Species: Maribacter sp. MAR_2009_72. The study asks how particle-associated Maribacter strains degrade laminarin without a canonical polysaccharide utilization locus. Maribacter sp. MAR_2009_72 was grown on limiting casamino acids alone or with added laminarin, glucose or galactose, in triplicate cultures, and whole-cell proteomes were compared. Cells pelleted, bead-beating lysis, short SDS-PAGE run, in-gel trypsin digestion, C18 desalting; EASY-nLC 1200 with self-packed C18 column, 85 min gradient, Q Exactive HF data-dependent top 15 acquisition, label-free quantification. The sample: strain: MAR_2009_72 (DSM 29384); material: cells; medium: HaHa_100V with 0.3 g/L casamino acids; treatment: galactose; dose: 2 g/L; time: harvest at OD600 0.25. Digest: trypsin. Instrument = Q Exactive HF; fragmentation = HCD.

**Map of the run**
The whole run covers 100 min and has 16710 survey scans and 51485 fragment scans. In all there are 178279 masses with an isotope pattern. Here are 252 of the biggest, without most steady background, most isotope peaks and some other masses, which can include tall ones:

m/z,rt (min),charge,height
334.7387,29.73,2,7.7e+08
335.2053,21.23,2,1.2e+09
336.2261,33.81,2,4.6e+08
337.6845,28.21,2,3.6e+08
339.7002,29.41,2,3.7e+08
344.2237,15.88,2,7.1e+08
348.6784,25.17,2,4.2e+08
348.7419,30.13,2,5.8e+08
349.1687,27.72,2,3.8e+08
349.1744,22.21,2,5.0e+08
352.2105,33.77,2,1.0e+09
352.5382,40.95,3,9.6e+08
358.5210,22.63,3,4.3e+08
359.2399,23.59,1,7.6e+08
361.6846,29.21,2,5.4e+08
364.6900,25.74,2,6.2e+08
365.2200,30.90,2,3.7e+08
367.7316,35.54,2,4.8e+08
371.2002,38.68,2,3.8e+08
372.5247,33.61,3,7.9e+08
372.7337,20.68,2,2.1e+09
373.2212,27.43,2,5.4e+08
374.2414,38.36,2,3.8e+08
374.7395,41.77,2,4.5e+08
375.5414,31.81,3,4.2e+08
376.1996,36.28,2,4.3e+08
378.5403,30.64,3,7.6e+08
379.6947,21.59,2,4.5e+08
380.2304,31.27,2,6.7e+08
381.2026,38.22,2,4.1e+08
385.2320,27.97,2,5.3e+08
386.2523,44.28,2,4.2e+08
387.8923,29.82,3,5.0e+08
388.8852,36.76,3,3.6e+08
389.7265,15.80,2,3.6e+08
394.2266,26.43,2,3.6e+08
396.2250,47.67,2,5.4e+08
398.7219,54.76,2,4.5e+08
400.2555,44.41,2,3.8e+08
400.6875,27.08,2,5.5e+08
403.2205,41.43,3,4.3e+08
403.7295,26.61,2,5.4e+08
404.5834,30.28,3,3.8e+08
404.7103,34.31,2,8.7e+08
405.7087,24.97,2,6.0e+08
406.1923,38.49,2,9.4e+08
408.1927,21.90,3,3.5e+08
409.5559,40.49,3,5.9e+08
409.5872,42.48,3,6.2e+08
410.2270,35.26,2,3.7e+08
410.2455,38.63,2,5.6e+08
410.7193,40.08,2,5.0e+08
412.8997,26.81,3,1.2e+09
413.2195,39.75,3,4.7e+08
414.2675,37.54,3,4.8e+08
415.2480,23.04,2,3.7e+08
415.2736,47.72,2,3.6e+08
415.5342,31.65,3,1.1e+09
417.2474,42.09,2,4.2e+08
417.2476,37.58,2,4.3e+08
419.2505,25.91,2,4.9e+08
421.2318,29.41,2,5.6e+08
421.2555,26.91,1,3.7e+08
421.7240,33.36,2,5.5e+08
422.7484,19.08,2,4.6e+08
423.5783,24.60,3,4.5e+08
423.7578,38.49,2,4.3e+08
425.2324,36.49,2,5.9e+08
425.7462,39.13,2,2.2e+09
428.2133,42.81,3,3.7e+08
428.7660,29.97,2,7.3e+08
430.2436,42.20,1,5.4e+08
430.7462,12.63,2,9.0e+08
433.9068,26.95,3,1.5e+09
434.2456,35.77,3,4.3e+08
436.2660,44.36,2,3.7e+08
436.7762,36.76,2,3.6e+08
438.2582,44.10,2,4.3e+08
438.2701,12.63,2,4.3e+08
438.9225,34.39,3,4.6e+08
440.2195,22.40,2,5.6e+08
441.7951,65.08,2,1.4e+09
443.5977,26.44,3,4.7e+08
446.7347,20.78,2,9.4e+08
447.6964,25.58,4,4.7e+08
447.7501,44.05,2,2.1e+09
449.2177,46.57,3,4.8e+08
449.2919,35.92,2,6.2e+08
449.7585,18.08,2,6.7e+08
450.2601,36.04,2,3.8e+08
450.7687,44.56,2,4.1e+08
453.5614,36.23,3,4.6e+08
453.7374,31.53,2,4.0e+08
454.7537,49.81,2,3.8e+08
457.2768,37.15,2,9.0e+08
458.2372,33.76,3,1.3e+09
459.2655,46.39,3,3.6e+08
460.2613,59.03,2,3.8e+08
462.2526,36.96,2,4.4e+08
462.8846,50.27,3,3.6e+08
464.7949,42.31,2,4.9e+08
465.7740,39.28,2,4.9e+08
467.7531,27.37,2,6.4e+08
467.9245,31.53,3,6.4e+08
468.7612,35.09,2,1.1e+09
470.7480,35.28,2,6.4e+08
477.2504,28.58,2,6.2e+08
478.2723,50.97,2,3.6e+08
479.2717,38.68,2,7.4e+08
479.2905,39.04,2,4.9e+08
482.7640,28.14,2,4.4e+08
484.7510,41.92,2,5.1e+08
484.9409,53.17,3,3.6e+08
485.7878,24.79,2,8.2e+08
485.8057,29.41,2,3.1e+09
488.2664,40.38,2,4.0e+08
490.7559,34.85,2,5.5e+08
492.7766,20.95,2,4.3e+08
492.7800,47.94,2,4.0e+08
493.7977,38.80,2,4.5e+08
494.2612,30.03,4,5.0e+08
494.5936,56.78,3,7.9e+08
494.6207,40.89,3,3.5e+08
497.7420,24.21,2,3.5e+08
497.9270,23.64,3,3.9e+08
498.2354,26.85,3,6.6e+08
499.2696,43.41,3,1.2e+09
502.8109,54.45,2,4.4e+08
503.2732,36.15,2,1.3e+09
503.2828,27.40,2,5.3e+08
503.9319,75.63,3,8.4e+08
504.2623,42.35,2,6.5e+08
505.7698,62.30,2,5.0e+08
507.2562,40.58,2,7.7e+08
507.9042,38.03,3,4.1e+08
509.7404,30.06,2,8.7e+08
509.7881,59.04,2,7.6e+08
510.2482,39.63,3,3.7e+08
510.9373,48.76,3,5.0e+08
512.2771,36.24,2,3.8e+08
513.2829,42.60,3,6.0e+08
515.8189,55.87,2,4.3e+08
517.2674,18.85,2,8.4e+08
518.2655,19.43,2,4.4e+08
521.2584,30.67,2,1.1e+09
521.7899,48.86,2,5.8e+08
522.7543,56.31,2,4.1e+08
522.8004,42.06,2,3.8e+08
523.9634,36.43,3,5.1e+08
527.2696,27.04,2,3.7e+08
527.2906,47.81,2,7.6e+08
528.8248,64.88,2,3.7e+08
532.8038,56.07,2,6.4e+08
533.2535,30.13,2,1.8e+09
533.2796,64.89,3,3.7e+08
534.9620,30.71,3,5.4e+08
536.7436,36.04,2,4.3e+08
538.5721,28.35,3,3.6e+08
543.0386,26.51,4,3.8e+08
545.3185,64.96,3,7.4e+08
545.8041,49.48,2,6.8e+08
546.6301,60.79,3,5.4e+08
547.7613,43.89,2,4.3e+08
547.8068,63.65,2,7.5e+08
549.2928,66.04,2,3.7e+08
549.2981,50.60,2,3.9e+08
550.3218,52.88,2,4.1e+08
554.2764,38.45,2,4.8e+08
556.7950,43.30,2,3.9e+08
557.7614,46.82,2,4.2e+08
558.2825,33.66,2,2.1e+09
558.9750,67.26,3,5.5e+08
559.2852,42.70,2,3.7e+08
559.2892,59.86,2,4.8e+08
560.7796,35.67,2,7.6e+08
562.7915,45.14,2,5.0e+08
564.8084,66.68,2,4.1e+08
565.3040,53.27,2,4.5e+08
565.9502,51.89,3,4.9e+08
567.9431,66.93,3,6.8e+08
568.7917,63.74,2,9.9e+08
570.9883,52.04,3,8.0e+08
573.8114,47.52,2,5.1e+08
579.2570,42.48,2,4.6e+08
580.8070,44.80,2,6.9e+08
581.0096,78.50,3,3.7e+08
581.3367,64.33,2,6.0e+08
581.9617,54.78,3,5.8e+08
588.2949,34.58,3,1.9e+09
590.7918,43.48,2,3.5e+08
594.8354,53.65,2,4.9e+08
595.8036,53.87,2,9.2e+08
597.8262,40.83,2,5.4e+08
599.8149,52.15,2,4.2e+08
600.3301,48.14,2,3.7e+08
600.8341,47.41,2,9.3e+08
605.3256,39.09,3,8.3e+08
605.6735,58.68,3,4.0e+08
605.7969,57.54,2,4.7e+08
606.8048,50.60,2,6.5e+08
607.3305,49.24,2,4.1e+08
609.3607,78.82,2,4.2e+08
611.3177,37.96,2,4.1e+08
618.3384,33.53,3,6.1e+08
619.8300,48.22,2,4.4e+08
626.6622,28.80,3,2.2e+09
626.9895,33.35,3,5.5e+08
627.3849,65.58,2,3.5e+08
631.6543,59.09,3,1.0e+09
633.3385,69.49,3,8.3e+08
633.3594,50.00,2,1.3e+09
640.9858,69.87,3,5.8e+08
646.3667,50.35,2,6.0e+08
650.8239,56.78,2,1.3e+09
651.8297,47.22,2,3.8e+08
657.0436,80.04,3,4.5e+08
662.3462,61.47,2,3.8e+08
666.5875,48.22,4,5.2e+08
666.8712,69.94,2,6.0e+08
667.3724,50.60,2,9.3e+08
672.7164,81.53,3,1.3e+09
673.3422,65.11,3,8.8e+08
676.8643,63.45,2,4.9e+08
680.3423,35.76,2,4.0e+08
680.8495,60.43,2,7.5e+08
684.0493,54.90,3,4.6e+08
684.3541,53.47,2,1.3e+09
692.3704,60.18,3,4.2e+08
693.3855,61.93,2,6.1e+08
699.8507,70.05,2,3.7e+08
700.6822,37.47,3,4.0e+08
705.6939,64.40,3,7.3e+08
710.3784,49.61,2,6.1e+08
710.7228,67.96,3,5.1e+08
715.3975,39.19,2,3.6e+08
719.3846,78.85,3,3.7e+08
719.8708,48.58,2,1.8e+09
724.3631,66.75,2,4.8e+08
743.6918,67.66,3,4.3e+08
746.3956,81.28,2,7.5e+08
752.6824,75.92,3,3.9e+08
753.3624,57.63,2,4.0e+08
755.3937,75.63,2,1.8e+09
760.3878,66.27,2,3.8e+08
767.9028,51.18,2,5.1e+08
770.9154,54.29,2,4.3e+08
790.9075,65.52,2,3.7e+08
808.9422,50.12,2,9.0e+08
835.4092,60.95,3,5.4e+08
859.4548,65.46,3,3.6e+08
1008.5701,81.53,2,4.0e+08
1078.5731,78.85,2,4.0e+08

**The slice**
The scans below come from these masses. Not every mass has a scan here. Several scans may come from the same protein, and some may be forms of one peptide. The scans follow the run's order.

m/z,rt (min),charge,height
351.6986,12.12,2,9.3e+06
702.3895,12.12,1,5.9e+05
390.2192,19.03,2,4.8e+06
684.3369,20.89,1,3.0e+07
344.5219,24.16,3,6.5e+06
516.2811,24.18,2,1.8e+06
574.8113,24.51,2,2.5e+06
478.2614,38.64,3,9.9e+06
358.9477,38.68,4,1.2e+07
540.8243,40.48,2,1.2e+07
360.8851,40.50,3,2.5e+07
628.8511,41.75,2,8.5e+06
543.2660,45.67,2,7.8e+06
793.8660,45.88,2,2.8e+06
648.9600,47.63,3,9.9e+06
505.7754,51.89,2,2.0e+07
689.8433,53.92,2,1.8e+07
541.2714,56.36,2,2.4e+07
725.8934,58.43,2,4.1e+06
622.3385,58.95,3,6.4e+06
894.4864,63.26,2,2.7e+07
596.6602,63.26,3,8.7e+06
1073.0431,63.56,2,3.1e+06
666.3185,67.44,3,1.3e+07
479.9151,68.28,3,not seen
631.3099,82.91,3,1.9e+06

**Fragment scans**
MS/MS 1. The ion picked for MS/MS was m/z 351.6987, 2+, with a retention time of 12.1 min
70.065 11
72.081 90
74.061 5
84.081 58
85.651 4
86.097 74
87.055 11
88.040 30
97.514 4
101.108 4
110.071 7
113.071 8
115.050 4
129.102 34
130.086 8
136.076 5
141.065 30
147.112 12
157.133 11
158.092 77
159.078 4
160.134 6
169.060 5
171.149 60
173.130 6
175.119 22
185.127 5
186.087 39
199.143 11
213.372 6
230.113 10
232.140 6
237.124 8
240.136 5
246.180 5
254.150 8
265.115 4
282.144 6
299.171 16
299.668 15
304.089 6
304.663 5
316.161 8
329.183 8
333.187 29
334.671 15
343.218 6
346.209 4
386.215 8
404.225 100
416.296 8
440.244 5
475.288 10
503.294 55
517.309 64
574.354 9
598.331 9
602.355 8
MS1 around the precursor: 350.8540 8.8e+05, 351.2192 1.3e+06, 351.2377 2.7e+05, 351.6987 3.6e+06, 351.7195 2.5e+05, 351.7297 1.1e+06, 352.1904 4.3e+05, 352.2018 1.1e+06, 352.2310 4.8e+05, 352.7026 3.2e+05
Peak annotations: y1 +R = 175.119, y2 +G = 232.140, y3 +T = 333.187, y4 +A = 404.225, y5 +L = 517.309, b2 +NA = 186.087, b3 +L = 299.171, y3-NH3 = 316.161, y4-H2O = 386.215, b2-NH3 = 169.060, b3-NH3 = 282.144, a1 = 87.055, a2 = 158.092, internal TG-H2O = 141.065, internal AL-CO = 157.133, internal TG = 159.078, internal AL = 185.127, internal ATG = 230.113, imm(T) = 74.061, imm(L/I) = 86.097
Best match: NALATGR
Certainty: 0.99

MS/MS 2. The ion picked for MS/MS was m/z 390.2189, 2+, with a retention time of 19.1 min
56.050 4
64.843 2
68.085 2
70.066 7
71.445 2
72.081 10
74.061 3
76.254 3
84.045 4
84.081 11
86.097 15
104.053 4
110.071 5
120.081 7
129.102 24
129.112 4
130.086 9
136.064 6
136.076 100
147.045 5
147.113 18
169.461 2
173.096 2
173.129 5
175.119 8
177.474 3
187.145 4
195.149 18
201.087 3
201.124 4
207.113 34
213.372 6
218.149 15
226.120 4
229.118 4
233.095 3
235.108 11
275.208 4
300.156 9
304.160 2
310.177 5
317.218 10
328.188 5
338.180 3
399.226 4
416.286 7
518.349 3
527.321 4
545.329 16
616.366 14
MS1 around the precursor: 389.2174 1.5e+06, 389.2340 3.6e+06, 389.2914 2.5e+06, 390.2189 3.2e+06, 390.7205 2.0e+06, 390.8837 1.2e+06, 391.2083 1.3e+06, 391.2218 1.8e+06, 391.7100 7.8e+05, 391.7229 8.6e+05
Peak annotations: y1 +K = 147.113, y2 +A = 218.149, y5 +VDI = 545.329, y6 +A = 616.366, b2 +YA = 235.108, y1-H2O = 129.102, y1-NH3 = 130.086, y2-NH3 = 201.124, y5-H2O = 527.321, a2 = 207.113, internal DI = 229.118, internal DIA = 300.156, internal VDI = 328.188, internal AVDI = 399.226, imm(V) = 72.081, imm(K-NH3) = 84.081, imm(L/I) = 86.097, imm(Y) = 136.076
Best match: YAVDIAK
Certainty: 0.25
Other contenders: YAVDLAK - 0.25; none of these - 0.50
The sequence fits with Ile and with Leu.

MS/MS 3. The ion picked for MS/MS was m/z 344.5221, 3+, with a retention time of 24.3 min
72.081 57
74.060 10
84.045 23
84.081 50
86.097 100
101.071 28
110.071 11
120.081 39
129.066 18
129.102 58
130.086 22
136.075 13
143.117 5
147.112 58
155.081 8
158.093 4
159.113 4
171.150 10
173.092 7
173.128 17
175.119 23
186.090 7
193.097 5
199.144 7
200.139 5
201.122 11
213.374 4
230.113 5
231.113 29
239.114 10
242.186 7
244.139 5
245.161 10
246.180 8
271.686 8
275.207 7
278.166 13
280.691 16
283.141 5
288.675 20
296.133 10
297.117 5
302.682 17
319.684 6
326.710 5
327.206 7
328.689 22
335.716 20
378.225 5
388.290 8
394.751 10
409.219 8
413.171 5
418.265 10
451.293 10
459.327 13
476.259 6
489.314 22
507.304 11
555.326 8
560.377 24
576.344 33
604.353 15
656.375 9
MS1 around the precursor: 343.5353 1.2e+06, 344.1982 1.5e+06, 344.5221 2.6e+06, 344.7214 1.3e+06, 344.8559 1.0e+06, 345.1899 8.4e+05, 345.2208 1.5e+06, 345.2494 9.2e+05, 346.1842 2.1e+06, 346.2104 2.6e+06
Peak annotations: y1 +K = 147.112, y1²⁺ = 74.060, y3²⁺ +GI = 159.113, y4 +T = 418.265, y5 +H = 555.326, y5²⁺ = 278.166, y6 +T = 656.375, y6²⁺ = 328.689, y7²⁺ +V = 378.225, y1-H2O = 129.102, y1-NH3 = 130.086, y2-H2O = 242.186, y4-NH3²⁺ = 201.122, y6-H2O²⁺ = 319.684, internal HTG = 296.133, internal HTGI = 409.219, imm(V) = 72.081, imm(E-H2O) = 84.045, imm(K-NH3) = 84.081, imm(L/I) = 86.097, imm(H) = 110.071, imm(F) = 120.081
Best match: EFVTHTGIK
Certainty: 0.99

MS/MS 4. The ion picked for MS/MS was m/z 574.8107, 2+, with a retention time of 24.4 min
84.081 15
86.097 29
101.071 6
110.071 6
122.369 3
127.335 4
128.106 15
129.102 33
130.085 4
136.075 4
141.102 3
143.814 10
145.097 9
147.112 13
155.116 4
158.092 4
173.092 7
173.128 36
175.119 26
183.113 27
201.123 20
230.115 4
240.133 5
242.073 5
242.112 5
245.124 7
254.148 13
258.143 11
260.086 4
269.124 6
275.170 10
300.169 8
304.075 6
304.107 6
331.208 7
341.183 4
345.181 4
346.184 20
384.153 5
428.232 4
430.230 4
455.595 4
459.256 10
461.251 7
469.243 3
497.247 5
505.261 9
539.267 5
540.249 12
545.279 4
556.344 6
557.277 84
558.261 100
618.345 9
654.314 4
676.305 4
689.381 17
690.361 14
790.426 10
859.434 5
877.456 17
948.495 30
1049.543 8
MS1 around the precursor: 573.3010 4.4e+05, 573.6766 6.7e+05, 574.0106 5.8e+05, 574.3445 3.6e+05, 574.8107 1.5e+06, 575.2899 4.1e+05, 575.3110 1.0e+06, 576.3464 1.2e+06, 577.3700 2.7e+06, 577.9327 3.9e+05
Peak annotations: y1 +K = 147.112, y4 +EQT = 505.261, y5 +L = 618.345, y6 +A = 689.381, y7 +T = 790.426, y8 +S = 877.456, y9 +A = 948.495, y10 +T = 1049.543, b2 +VT = 201.123, y1-H2O = 129.102, y1-NH3 = 130.085, y8-H2O²⁺ = 430.230, b2-H2O = 183.113, b3-H2O = 254.148, b4-H2O = 341.183, a2 = 173.128, imm(K-NH3) = 84.081, imm(L/I) = 86.097, imm(Q) = 101.071
Best match: VTASTALEQTK
Certainty: 0.95

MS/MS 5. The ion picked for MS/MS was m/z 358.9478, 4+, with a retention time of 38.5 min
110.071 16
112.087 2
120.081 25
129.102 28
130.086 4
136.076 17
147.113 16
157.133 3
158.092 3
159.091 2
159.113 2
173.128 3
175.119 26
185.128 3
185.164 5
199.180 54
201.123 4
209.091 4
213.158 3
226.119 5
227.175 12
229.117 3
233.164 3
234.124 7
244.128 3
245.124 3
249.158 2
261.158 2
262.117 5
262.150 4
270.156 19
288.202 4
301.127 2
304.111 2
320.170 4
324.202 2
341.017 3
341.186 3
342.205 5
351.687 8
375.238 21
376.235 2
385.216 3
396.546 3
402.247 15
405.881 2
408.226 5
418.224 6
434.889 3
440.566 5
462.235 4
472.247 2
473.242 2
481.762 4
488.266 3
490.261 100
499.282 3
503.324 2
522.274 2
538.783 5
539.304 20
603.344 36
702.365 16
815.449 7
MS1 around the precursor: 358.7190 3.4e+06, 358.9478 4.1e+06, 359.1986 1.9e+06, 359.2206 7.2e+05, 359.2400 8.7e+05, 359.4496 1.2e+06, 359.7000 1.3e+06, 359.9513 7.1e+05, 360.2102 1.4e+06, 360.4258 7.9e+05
Peak annotations: y1 +R = 175.119, y2 +L = 288.202, y3 +N = 402.247, y4 +H = 539.304, y4²⁺ = 270.156, y5 +Y = 702.365, y5²⁺ = 351.687, y6 +L = 815.449, y6²⁺ = 408.226, y7²⁺ +F = 481.762, y8²⁺ +N = 538.783, y10³⁺ +DK = 440.566, b2 +LD = 229.117, y1-NH3 = 158.092, y3-NH3 = 385.216, y4-NH3 = 522.274, a2 = 201.123, imm(H) = 110.071, imm(R-NH3) = 112.087, imm(F) = 120.081, imm(Y) = 136.076
Best match: LDKNFLYHNLR
Certainty: 0.99

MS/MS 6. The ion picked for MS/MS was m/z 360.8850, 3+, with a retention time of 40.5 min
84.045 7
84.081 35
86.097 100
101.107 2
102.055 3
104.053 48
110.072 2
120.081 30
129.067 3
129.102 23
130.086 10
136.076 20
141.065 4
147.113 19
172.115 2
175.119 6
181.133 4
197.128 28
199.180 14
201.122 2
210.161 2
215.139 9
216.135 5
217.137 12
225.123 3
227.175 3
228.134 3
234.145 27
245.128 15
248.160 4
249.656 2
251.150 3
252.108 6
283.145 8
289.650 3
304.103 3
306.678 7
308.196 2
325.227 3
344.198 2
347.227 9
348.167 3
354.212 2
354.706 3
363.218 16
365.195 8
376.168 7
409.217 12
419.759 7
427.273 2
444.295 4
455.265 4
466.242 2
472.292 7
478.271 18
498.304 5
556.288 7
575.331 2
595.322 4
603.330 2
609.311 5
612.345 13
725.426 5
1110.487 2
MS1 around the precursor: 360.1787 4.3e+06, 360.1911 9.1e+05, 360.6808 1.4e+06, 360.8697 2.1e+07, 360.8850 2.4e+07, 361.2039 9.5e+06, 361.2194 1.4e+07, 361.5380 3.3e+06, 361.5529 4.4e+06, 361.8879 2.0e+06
Peak annotations: y1 +K = 147.113, y2 +T = 248.160, y4 +HL = 498.304, y4²⁺ = 249.656, y5 +N = 612.345, y5²⁺ = 306.678, y6 +L = 725.426, y6²⁺ = 363.218, y7²⁺ +L = 419.759, y1-H2O = 129.102, y1-NH3 = 130.086, y5-NH3 = 595.322, y6-H2O²⁺ = 354.212, y6-NH3²⁺ = 354.706, b2-H2O = 225.123, a1 = 102.055, a2 = 215.139, internal LNH = 365.195, internal NHLT = 466.242, imm(E-H2O) = 84.045, imm(K-NH3) = 84.081, imm(L/I) = 86.097, imm(K) = 101.107, imm(H) = 110.072
Best match: ELLLNHLTK
Certainty: 0.99
Likely co-fragmented peptide: KVPFMMISK, 3+, precursor 360.87. Ions: y2 = 234.145, y3 = 347.227, b4 = 472.292, y4 = 478.271, b5 = 603.330, y5 = 609.311

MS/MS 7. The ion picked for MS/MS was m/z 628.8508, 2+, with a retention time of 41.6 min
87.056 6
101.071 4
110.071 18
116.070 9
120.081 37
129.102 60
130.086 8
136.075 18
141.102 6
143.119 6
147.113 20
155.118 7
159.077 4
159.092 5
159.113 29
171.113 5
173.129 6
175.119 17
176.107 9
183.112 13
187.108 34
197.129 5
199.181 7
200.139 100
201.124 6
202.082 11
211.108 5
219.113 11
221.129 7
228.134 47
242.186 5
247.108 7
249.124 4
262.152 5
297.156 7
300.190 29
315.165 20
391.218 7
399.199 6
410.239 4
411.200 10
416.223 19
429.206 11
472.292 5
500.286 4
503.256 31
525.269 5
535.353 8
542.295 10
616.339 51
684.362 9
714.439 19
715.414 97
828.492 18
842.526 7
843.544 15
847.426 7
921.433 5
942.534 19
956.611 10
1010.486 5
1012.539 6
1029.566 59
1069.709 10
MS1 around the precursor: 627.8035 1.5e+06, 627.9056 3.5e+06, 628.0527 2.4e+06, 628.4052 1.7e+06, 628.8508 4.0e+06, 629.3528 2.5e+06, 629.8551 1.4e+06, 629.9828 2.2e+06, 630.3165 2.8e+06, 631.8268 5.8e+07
Peak annotations: y1 +R = 175.119, y2 +S = 262.152, y4 +PG = 416.223, y5 +S = 503.256, y6 +I = 616.339, y7 +V = 715.414, y8 +I = 828.492, y9 +N = 942.534, y10 +S = 1029.566, b2 +NI = 228.134, b3 +S = 315.165, b4 +N = 429.206, b5 +I = 542.295, y4-NH3 = 399.199, y10-NH3 = 1012.539, b2-NH3 = 211.108, b3-H2O = 297.156, b4-H2O = 411.200, b5-NH3 = 525.269, a1 = 87.056, a2 = 200.139, internal IS-CO = 173.129, internal IS-H2O = 183.112, internal IS = 201.124, internal SN = 202.082, internal VIS = 300.190
Best match: NISNIVISPGSR
Certainty: 0.99

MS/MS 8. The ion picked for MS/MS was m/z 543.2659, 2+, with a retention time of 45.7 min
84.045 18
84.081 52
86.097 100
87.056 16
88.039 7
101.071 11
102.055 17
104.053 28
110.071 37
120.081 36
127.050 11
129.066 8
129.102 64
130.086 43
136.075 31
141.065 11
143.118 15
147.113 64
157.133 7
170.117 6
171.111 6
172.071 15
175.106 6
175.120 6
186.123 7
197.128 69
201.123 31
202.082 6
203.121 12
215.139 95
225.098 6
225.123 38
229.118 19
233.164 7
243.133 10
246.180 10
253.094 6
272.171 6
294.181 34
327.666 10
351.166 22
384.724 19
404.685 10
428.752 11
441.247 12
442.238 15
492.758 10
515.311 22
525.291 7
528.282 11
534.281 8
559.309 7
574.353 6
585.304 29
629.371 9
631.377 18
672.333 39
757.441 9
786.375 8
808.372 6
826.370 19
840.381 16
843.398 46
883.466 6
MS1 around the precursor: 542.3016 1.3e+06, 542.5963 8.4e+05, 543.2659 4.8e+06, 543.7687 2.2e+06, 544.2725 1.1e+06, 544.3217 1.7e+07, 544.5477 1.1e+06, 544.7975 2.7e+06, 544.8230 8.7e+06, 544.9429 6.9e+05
Peak annotations: y1 +K = 147.113, y2 +F = 294.181, y3 +F = 441.247, y4 +S = 528.282, y5 +G = 585.304, y6 +S = 672.333, y7 +N = 786.375, y8 +G = 843.398, b2 +EL = 243.133, y1-H2O = 129.102, y1-NH3 = 130.086, y6-H2O²⁺ = 327.666, y8-NH3 = 826.370, b2-H2O = 225.123, a1 = 102.055, a2 = 215.139, internal LG-CO = 143.118, internal LG = 171.111, internal GN = 172.071, internal NS = 202.082, imm(E-H2O) = 84.045, imm(K-NH3) = 84.081, imm(L/I) = 86.097, imm(N) = 87.056, imm(F) = 120.081
Best match: ELGNSGSFFK
Certainty: 0.99

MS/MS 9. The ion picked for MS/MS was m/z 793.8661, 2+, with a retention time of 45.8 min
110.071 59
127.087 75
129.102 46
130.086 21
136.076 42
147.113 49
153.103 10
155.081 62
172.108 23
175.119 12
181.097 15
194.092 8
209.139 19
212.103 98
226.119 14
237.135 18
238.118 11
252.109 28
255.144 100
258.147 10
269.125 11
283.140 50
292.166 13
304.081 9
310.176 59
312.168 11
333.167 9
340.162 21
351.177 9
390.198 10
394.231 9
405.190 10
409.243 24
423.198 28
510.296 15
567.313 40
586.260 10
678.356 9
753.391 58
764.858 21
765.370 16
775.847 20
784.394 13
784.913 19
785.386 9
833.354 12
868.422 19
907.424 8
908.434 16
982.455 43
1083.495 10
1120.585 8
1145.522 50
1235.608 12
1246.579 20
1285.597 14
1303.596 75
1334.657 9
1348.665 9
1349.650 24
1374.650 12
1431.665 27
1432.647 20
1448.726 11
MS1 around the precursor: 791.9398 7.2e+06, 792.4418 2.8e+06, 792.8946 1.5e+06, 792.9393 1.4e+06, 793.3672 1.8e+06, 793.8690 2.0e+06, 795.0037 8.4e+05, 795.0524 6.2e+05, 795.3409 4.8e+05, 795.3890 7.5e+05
Peak annotations: y1 +K = 147.113, y2 +Y = 310.176, y3 +V = 409.243, y4 +T = 510.296, y5 +G = 567.313, y6 +W = 753.391, y7 +D = 868.422, y8 +N = 982.455, y9 +Y = 1145.522, y10 +T = 1246.579, y11 +G = 1303.596, y12 +A = 1374.650, y13 +G = 1431.665, y14²⁺ +P = 764.858, b2 +GP = 155.081, b3 +G = 212.103, b4 +A = 283.140, b5 +G = 340.162, b9 = 833.354, y1-H2O = 129.102, y1-NH3 = 130.086, y2-H2O = 292.166, y11-H2O = 1285.597, b3-H2O = 194.092, b6-H2O = 423.198, b7-H2O = 586.260, a2 = 127.087, a4 = 255.144, a5 = 312.168, internal PGA = 226.119, internal GTV = 258.147, imm(Y) = 136.076
Best match: GPGAGTYNDWGTVYK via the M+1 peak
Certainty: 0.99

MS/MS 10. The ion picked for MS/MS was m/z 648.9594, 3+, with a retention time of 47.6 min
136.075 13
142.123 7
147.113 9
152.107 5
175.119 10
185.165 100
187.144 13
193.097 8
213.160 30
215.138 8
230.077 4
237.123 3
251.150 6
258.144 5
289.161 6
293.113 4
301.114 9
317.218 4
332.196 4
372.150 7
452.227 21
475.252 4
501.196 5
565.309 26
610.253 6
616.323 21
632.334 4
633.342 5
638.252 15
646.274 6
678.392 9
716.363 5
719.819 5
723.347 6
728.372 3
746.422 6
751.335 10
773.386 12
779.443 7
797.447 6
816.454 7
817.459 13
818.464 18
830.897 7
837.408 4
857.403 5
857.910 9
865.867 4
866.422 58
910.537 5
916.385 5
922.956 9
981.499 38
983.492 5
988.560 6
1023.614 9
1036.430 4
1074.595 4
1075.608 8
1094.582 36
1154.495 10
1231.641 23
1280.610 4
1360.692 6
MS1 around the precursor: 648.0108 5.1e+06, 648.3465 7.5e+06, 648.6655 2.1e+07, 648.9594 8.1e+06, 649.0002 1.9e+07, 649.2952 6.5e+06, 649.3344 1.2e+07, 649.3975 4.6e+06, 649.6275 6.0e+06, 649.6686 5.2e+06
Peak annotations: y1 +K = 147.113, y4 +DNV = 475.252, y7 +NTF = 837.408, y10 +SDD = 1154.495, y11²⁺ +H = 646.274, y12²⁺ +F = 719.819, y14²⁺ +YE = 865.867, y15²⁺ +T = 916.385, b2 +LT = 215.138, a2 = 187.144, imm(Y) = 136.075
Best match: LTYEFHSDDNTFDNVK
Certainty: 0.90

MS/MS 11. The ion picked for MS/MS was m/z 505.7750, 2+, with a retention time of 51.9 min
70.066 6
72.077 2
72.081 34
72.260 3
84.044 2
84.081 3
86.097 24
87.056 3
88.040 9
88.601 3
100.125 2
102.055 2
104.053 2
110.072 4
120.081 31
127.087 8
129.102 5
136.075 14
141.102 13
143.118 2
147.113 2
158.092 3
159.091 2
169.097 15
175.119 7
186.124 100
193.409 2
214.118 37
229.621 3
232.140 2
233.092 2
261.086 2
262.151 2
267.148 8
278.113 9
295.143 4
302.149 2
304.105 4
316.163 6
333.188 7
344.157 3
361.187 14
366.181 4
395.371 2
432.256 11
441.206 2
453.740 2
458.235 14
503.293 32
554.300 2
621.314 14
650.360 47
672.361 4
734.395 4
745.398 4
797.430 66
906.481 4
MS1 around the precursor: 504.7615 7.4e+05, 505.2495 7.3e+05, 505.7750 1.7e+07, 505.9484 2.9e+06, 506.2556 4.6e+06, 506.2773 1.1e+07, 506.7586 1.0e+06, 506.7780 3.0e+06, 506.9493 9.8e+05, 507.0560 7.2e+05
Peak annotations: y1 +R = 175.119, y2 +G = 232.140, y3 +T = 333.188, y4 +V = 432.256, y5 +A = 503.293, y6 +F = 650.360, y7 +F = 797.430, b2 +NV = 214.118, b3 +F = 361.187, y1-NH3 = 158.092, y3-NH3 = 316.163, b3-NH3 = 344.157, a1 = 87.056, a2 = 186.124, internal FF-CO = 267.148, internal FF = 295.143, internal FFA = 366.181, imm(V) = 72.081, imm(F) = 120.081
Best match: NVFFAVTGR
Certainty: 0.99

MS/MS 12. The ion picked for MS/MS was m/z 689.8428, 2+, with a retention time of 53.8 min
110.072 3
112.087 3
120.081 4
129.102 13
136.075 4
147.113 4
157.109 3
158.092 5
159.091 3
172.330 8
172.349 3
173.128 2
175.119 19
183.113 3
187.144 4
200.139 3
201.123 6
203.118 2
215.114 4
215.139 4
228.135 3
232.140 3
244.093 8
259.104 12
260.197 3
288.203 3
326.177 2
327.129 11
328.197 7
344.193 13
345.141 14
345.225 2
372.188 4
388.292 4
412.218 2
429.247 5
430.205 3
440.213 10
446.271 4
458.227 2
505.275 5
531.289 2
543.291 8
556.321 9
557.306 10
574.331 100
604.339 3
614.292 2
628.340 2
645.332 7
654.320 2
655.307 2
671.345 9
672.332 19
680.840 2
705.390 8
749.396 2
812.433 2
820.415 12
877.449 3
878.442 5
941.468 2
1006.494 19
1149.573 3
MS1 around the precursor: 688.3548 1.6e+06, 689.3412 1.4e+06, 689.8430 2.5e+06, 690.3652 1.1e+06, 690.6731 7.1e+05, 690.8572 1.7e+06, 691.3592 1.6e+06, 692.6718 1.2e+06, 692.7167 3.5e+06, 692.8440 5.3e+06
Peak annotations: y1 +R = 175.119, y4 +TQT = 505.275, y5 +V = 604.339, y6 +T = 705.390, y7 +D = 820.415, y8 +W = 1006.494, b4 = 259.104, b5 +I = 372.188, y1-H2O = 157.109, y1-NH3 = 158.092, y6-H2O²⁺ = 344.193, internal GGI = 228.135, imm(R-NH3) = 112.087, imm(W) = 159.091
Best match: SGGGIWDTVTQTR via the M+1 peak
Certainty: 0.99

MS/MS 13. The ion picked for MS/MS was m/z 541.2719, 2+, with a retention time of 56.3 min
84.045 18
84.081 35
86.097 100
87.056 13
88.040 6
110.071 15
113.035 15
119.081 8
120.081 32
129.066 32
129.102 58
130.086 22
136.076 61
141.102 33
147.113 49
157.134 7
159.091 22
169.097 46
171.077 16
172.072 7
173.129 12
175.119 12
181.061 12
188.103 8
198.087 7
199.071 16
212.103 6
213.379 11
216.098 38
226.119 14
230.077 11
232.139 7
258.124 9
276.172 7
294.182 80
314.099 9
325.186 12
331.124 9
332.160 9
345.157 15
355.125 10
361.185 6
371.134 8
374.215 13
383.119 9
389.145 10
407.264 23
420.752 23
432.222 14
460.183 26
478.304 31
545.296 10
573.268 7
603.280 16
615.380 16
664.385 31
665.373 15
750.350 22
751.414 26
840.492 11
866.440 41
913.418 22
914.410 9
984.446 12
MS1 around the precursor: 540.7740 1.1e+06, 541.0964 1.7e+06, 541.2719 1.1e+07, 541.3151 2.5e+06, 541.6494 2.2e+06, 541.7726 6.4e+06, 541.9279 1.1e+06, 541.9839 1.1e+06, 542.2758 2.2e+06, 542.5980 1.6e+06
Peak annotations: y1 +K = 147.113, y2 +F = 294.182, y3 +I = 407.264, y4 +A = 478.304, y5 +W = 664.385, y6 +S = 751.414, y7 +D = 866.440, b2 +TN = 216.098, b3 +D = 331.124, y1-H2O = 129.102, y1-NH3 = 130.086, y2-H2O = 276.172, b2-H2O = 198.087, b2-NH3 = 199.071, b3-NH3 = 314.099, a2 = 188.103, internal ND = 230.077, internal WA = 258.124, internal SWA = 345.157, internal DSW-H2O = 371.134, internal DSW = 389.145, internal DSWA = 460.183, imm(K-NH3) = 84.081, imm(L/I) = 86.097, imm(N) = 87.056, imm(D) = 88.040, imm(F) = 120.081, imm(W) = 159.091
Best match: TNDSWAIFK
Certainty: 0.95
Other contenders: TNDSWALFK - 0.05
The sequence fits with Ile and with Leu.

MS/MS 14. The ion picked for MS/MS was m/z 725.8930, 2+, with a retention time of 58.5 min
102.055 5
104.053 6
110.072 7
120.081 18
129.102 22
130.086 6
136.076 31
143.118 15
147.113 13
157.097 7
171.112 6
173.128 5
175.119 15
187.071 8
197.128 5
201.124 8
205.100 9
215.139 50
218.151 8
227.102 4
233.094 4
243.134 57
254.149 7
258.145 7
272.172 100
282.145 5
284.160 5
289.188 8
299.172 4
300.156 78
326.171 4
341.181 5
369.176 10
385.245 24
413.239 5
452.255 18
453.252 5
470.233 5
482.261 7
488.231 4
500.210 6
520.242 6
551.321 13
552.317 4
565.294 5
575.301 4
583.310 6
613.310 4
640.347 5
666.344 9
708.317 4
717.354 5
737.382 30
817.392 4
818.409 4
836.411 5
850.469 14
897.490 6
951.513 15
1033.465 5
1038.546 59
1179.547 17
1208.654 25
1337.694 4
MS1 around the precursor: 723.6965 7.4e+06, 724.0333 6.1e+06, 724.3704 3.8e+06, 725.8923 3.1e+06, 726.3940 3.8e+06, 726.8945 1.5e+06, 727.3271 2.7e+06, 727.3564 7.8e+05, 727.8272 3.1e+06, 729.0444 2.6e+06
Peak annotations: y1 +K = 147.113, y2 +A = 218.151, y3 +A = 289.188, y4 +Y = 452.255, y5 +V = 551.321, y6 +D = 666.344, y7 +A = 737.382, y8 +I = 850.469, y9 +T = 951.513, y10 +S = 1038.546, y12 +GI = 1208.654, y13 +E = 1337.694, b2 +IE = 243.134, b3 +G = 300.156, b4 +I = 413.239, y1-H2O = 129.102, y1-NH3 = 130.086, y2-NH3 = 201.124, b3-H2O = 282.145, b5-H2O = 482.261, b6-H2O = 583.310, a2 = 215.139, a4 = 385.245, internal GI-CO = 143.118, internal GI = 171.112, internal EG = 187.071, internal GIS = 258.145, imm(E) = 102.055, imm(Y) = 136.076
Best match: IEGISTIADVYAAK
Certainty: 0.99

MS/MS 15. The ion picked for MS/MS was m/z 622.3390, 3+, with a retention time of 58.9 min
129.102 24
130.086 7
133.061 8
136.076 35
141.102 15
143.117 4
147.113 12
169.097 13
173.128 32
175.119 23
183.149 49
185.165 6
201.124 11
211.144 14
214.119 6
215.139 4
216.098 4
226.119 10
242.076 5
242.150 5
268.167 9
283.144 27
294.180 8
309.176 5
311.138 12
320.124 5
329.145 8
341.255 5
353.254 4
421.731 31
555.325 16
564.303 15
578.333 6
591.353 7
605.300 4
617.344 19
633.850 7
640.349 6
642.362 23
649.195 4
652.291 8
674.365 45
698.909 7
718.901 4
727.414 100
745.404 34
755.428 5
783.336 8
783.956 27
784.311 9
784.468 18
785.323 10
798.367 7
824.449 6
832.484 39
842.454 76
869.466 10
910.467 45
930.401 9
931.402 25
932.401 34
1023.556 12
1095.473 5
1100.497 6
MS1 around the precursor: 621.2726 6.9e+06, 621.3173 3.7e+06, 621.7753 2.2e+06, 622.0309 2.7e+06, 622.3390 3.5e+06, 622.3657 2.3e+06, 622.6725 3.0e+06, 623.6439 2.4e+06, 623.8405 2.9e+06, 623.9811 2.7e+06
Peak annotations: y1 +R = 175.119, y5 = 617.344, y5²⁺ = 309.176, y6 +G = 674.365, y7 +A = 745.404, y8 +P = 842.454, y8²⁺ = 421.731, y11²⁺ +GDI = 564.303, b3 +KVL = 341.255, b5 +SY = 591.353, b8 +FGD = 910.467, b9 +I = 1023.556, y8-H2O = 824.449, b2-NH3 = 211.144, internal PAG = 226.119, internal FGD = 320.124, imm(Y) = 136.076
Best match: KVLSYFGDIPAGPTIMR
Certainty: 0.99

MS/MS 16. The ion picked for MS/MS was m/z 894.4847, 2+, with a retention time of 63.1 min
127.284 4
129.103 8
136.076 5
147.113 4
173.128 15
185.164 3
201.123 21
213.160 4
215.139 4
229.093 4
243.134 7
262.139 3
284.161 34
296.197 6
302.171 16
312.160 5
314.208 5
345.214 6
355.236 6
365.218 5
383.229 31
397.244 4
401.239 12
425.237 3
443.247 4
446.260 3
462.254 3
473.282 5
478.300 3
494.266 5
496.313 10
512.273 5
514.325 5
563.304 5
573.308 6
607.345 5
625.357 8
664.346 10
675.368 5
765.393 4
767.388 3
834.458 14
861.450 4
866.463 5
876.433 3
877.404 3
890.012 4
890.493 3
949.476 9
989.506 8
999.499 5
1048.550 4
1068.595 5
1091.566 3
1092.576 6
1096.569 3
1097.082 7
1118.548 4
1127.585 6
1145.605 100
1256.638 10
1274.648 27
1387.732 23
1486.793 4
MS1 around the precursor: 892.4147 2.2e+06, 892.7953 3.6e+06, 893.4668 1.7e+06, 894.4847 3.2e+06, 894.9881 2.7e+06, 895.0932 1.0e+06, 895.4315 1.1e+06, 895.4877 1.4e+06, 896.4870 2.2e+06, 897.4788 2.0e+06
Peak annotations: y1 +K = 147.113, y2 +D = 262.139, y4 +TV = 462.254, y5 +T = 563.304, y6 +T = 664.346, y8 +GL = 834.458, y9 +D = 949.476, y10 +V = 1048.550, y11 +P = 1145.605, y11²⁺ = 573.308, y12 +E = 1274.648, y13 +L = 1387.732, y14 +V = 1486.793, b2 +SL = 201.123, b3 +T = 302.171, b4 +V = 401.239, b5 +L = 514.325, y1-H2O = 129.103, y11-H2O = 1127.585, y12-H2O = 1256.638, b3-H2O = 284.161, b4-H2O = 383.229, b5-H2O = 496.313, b6-H2O = 625.357, a2 = 173.128, internal VL-CO = 185.164, internal VL = 213.160, internal LT = 215.139, internal LE = 243.134, internal LTV-H2O = 296.197, internal LTV = 314.208, internal TVLE = 443.247
Best match: SLTVLEPVDGLTTTVDK
Certainty: 0.99
Likely co-fragmented peptide: NNYNSGVGADTITSGLEGAWTQTPTK, 3+, precursor 894.76. Ions: b2 = 229.093, y3 = 345.214, y4 = 446.260, y6 = 675.368, y7 = 861.450, y9 = 989.506, y10 = 1118.548

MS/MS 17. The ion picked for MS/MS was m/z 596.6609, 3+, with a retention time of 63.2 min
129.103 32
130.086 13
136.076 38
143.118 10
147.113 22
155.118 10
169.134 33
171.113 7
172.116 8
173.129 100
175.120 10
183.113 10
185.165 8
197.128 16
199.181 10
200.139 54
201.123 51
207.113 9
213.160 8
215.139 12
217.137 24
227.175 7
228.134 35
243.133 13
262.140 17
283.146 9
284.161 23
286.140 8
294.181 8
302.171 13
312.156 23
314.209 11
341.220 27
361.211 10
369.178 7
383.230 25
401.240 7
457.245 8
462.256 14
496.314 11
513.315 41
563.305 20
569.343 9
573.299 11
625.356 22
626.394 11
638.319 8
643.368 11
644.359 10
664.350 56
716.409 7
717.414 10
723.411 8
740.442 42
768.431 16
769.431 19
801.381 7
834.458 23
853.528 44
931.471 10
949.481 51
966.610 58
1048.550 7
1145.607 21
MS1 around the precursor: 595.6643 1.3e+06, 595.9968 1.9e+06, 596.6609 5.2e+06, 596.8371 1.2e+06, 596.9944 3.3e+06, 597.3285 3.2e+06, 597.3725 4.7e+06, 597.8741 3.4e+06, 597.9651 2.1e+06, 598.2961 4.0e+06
The same neutral mass as scan 16, in a different charge state and at about the same time. Shared peaks include scan 16's y4, y5, y6, y8, y9, y10, y11 and y11²⁺.
Peak annotations: y1 +K = 147.113, y2 +D = 262.140, y3 +V = 361.211, y4 +T = 462.256, y5 +T = 563.305, y6 +T = 664.350, y8 +GL = 834.458, y9 +D = 949.481, y10 +V = 1048.550, y11 +P = 1145.607, y11²⁺ = 573.299, b2 +SL = 201.123, b3 +T = 302.171, b4 +V = 401.240, b6 +LE = 643.368, y1-H2O = 129.103, y1-NH3 = 130.086, y9-H2O = 931.471, b2-H2O = 183.113, b3-H2O = 284.161, b4-H2O = 383.230, b5-H2O = 496.314, b6-H2O = 625.356, a2 = 173.129, internal GL-CO = 143.118, internal PV-CO = 169.134, internal GL = 171.113, internal VL-CO = 185.165, internal PV = 197.128, internal VL = 213.160, internal LT = 215.139, internal LE = 243.133, internal DGL = 286.140, internal PVD = 312.156, internal LTV = 314.209, internal PVDG = 369.178
Best match: SLTVLEPVDGLTTTVDK
Certainty: 0.99

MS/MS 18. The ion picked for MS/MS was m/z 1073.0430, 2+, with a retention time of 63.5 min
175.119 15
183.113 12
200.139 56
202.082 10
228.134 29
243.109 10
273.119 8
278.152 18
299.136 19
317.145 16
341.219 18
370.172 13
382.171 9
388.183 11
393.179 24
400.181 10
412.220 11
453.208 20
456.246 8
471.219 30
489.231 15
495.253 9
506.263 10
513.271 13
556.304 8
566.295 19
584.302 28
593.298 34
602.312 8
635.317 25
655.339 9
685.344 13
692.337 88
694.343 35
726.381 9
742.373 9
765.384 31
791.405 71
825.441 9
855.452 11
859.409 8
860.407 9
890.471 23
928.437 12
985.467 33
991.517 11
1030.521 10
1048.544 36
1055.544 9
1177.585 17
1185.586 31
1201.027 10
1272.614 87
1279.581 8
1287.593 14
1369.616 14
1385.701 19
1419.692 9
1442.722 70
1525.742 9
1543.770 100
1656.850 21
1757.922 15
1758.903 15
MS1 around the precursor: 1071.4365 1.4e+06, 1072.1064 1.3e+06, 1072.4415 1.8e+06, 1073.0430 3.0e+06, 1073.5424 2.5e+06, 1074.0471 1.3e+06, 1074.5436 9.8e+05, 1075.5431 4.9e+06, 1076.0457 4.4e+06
Peak annotations: y2 +MK = 278.152, y3 +D = 393.179, y4 +I = 506.263, y5 +S = 593.298, y6 +T = 694.343, y7 +A = 765.384, y8 +Y = 928.437, y9 +G = 985.467, y11 +LS = 1185.586, y12 +S = 1272.614, y13 +L = 1385.701, y14 +G = 1442.722, y15 +T = 1543.770, y16 +I = 1656.850, y17 +T = 1757.922, b4 = 317.145, b5 +A = 388.183, b6 +T = 489.231, b7 +I = 602.312, y15-H2O = 1525.742, b4-H2O = 299.136, b5-H2O = 370.172, b6-H2O = 471.219, b7-H2O = 584.302, b8-H2O = 685.344, b9-H2O = 742.373, b10-H2O = 855.452
Best match: ATSGATITGLSLSGYATSIDMK
Certainty: 0.99

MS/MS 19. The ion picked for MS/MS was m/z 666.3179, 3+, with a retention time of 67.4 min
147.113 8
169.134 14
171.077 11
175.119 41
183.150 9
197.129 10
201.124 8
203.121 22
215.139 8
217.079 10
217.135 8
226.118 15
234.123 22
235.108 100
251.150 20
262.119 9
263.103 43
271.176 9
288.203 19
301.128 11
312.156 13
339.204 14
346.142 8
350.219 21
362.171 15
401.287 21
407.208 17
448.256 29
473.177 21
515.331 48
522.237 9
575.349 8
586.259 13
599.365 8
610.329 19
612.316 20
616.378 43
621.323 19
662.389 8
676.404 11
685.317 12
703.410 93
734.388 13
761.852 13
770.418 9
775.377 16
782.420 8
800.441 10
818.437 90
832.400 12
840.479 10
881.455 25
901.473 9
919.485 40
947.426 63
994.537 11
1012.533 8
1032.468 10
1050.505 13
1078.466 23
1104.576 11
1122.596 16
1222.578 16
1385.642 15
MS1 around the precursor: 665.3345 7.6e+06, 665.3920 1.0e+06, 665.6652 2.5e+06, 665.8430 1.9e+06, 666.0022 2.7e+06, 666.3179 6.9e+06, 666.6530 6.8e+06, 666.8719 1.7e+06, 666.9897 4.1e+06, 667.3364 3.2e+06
Peak annotations: none made
Best match: unknown

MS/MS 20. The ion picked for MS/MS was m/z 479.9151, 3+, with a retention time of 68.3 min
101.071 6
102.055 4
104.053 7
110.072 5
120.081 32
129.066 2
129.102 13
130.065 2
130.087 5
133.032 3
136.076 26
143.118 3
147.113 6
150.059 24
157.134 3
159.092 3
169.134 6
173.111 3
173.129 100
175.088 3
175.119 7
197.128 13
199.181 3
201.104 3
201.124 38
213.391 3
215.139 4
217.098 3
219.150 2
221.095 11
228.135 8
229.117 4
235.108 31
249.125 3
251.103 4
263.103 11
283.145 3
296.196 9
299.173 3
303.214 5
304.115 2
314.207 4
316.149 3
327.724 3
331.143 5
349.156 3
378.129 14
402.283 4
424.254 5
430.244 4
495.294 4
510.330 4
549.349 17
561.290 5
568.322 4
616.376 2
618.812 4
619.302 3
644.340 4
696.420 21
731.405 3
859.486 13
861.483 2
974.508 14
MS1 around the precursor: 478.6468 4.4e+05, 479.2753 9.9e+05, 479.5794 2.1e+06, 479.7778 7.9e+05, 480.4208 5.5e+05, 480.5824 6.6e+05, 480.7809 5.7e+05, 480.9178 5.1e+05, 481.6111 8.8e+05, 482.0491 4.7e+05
Peak annotations: y1 +K = 147.113, y2 +R = 303.214, y3 +V = 402.283, y4 +F = 549.349, y5 +F = 696.420, y6 +Y = 859.486, y6²⁺ = 430.244, y7 +D = 974.508, y8²⁺ +F = 561.290, y9²⁺ +D = 618.812, b2 +SL = 201.124, b3 +D = 316.149, y1-H2O = 129.102, y1-NH3 = 130.087, a2 = 173.129, internal LD = 229.117, internal DF-CO = 235.108, internal DF = 263.103, internal DFD = 378.129, imm(F) = 120.081, imm(Y) = 136.076
Best match: SLDFDYFFVRK via the M+1 peak
Certainty: 0.99

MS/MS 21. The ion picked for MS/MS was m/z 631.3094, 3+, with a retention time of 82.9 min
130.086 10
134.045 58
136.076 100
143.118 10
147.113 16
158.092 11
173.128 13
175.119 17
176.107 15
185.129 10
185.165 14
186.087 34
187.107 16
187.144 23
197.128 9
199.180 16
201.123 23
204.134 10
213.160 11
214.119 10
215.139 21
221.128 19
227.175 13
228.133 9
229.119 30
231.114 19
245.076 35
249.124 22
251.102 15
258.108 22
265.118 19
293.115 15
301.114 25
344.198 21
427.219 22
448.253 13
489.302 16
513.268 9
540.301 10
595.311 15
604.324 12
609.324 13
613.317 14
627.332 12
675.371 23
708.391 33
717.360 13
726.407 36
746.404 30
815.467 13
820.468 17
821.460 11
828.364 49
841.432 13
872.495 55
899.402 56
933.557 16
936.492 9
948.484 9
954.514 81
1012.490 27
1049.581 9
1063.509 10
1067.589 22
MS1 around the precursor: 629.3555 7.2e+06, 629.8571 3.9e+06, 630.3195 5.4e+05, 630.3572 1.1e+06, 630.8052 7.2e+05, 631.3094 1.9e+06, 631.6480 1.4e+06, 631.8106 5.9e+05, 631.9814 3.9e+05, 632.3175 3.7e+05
Peak annotations: y1 +D = 134.045, b5 = 540.301, b6 +S = 627.332, b7 +V = 726.407, b9 +ID = 954.514, b10 +L = 1067.589, y2-H2O = 245.076, b6-H2O = 609.324, b7-H2O = 708.391, b9-H2O = 936.492, b10-H2O = 1049.581, internal NAD = 301.114, internal PTVE = 427.219, internal PTVESV = 613.317, imm(Y) = 136.076
Best match: IPTVESVIDLVNADYED
Certainty: 0.85
Other contenders: none of these - 0.15

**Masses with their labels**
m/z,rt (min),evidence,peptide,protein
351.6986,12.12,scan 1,NALATGR,-
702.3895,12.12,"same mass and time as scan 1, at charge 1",NALATGR,-
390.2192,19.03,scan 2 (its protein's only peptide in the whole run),YAVDIAK (only a guess),"Pyruvate carboxylase (A0A1H4PMX1), if the peptide is right (rests on one peptide)"
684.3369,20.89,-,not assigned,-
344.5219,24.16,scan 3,EFVTHTGIK,-
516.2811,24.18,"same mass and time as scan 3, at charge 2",EFVTHTGIK,-
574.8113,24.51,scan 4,VTASTALEQTK,-
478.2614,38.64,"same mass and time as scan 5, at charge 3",LDKNFLYHNLR,-
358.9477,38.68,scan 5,LDKNFLYHNLR,-
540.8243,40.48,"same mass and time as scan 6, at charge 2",ELLLNHLTK,-
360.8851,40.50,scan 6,ELLLNHLTK,-
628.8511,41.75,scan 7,NISNIVISPGSR,-
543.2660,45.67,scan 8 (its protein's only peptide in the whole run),ELGNSGSFFK,murB (rests on one peptide)
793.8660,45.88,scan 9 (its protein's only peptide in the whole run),GPGAGTYNDWGTVYK via the M+1 peak,Phosphatase (A0ABU7IT01) (rests on one peptide)
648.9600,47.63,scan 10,LTYEFHSDDNTFDNVK,-
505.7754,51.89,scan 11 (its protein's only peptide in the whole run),NVFFAVTGR,Phosphatase (A0ABU7IT01) (rests on one peptide)
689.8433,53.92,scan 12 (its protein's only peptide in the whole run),SGGGIWDTVTQTR via the M+1 peak,hutI (rests on one peptide)
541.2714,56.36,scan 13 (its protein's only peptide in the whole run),TNDSWAIFK,Cytokinin riboside 5'-monophosphate phosphoribohydrolase (A0A1H4R665) (rests on one peptide)
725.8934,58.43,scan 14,IEGISTIADVYAAK,-
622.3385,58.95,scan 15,KVLSYFGDIPAGPTIMR,-
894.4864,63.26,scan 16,SLTVLEPVDGLTTTVDK,-
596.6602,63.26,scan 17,SLTVLEPVDGLTTTVDK,-
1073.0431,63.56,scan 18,ATSGATITGLSLSGYATSIDMK,-
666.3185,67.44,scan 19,not assigned,-
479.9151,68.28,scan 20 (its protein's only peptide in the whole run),SLDFDYFFVRK via the M+1 peak,Cytokinin riboside 5'-monophosphate phosphoribohydrolase (A0A1H4R665) (rests on one peptide)
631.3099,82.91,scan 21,IPTVESVIDLVNADYED,-

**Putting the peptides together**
- Scans 9 and 11: 2 peptides of Phosphatase (V1I91_08045, A0ABU7IT01, Maribacter cobaltidurans). These scans cover residues 344-367 of its 530 residues.
- Scans 13 and 20: 2 peptides of Cytokinin riboside 5'-monophosphate phosphoribohydrolase (SAMN05192540_2774, A0A1H4R665, Maribacter dokdonensis). These scans cover residues 15-23 and 119-129 of its 228 residues.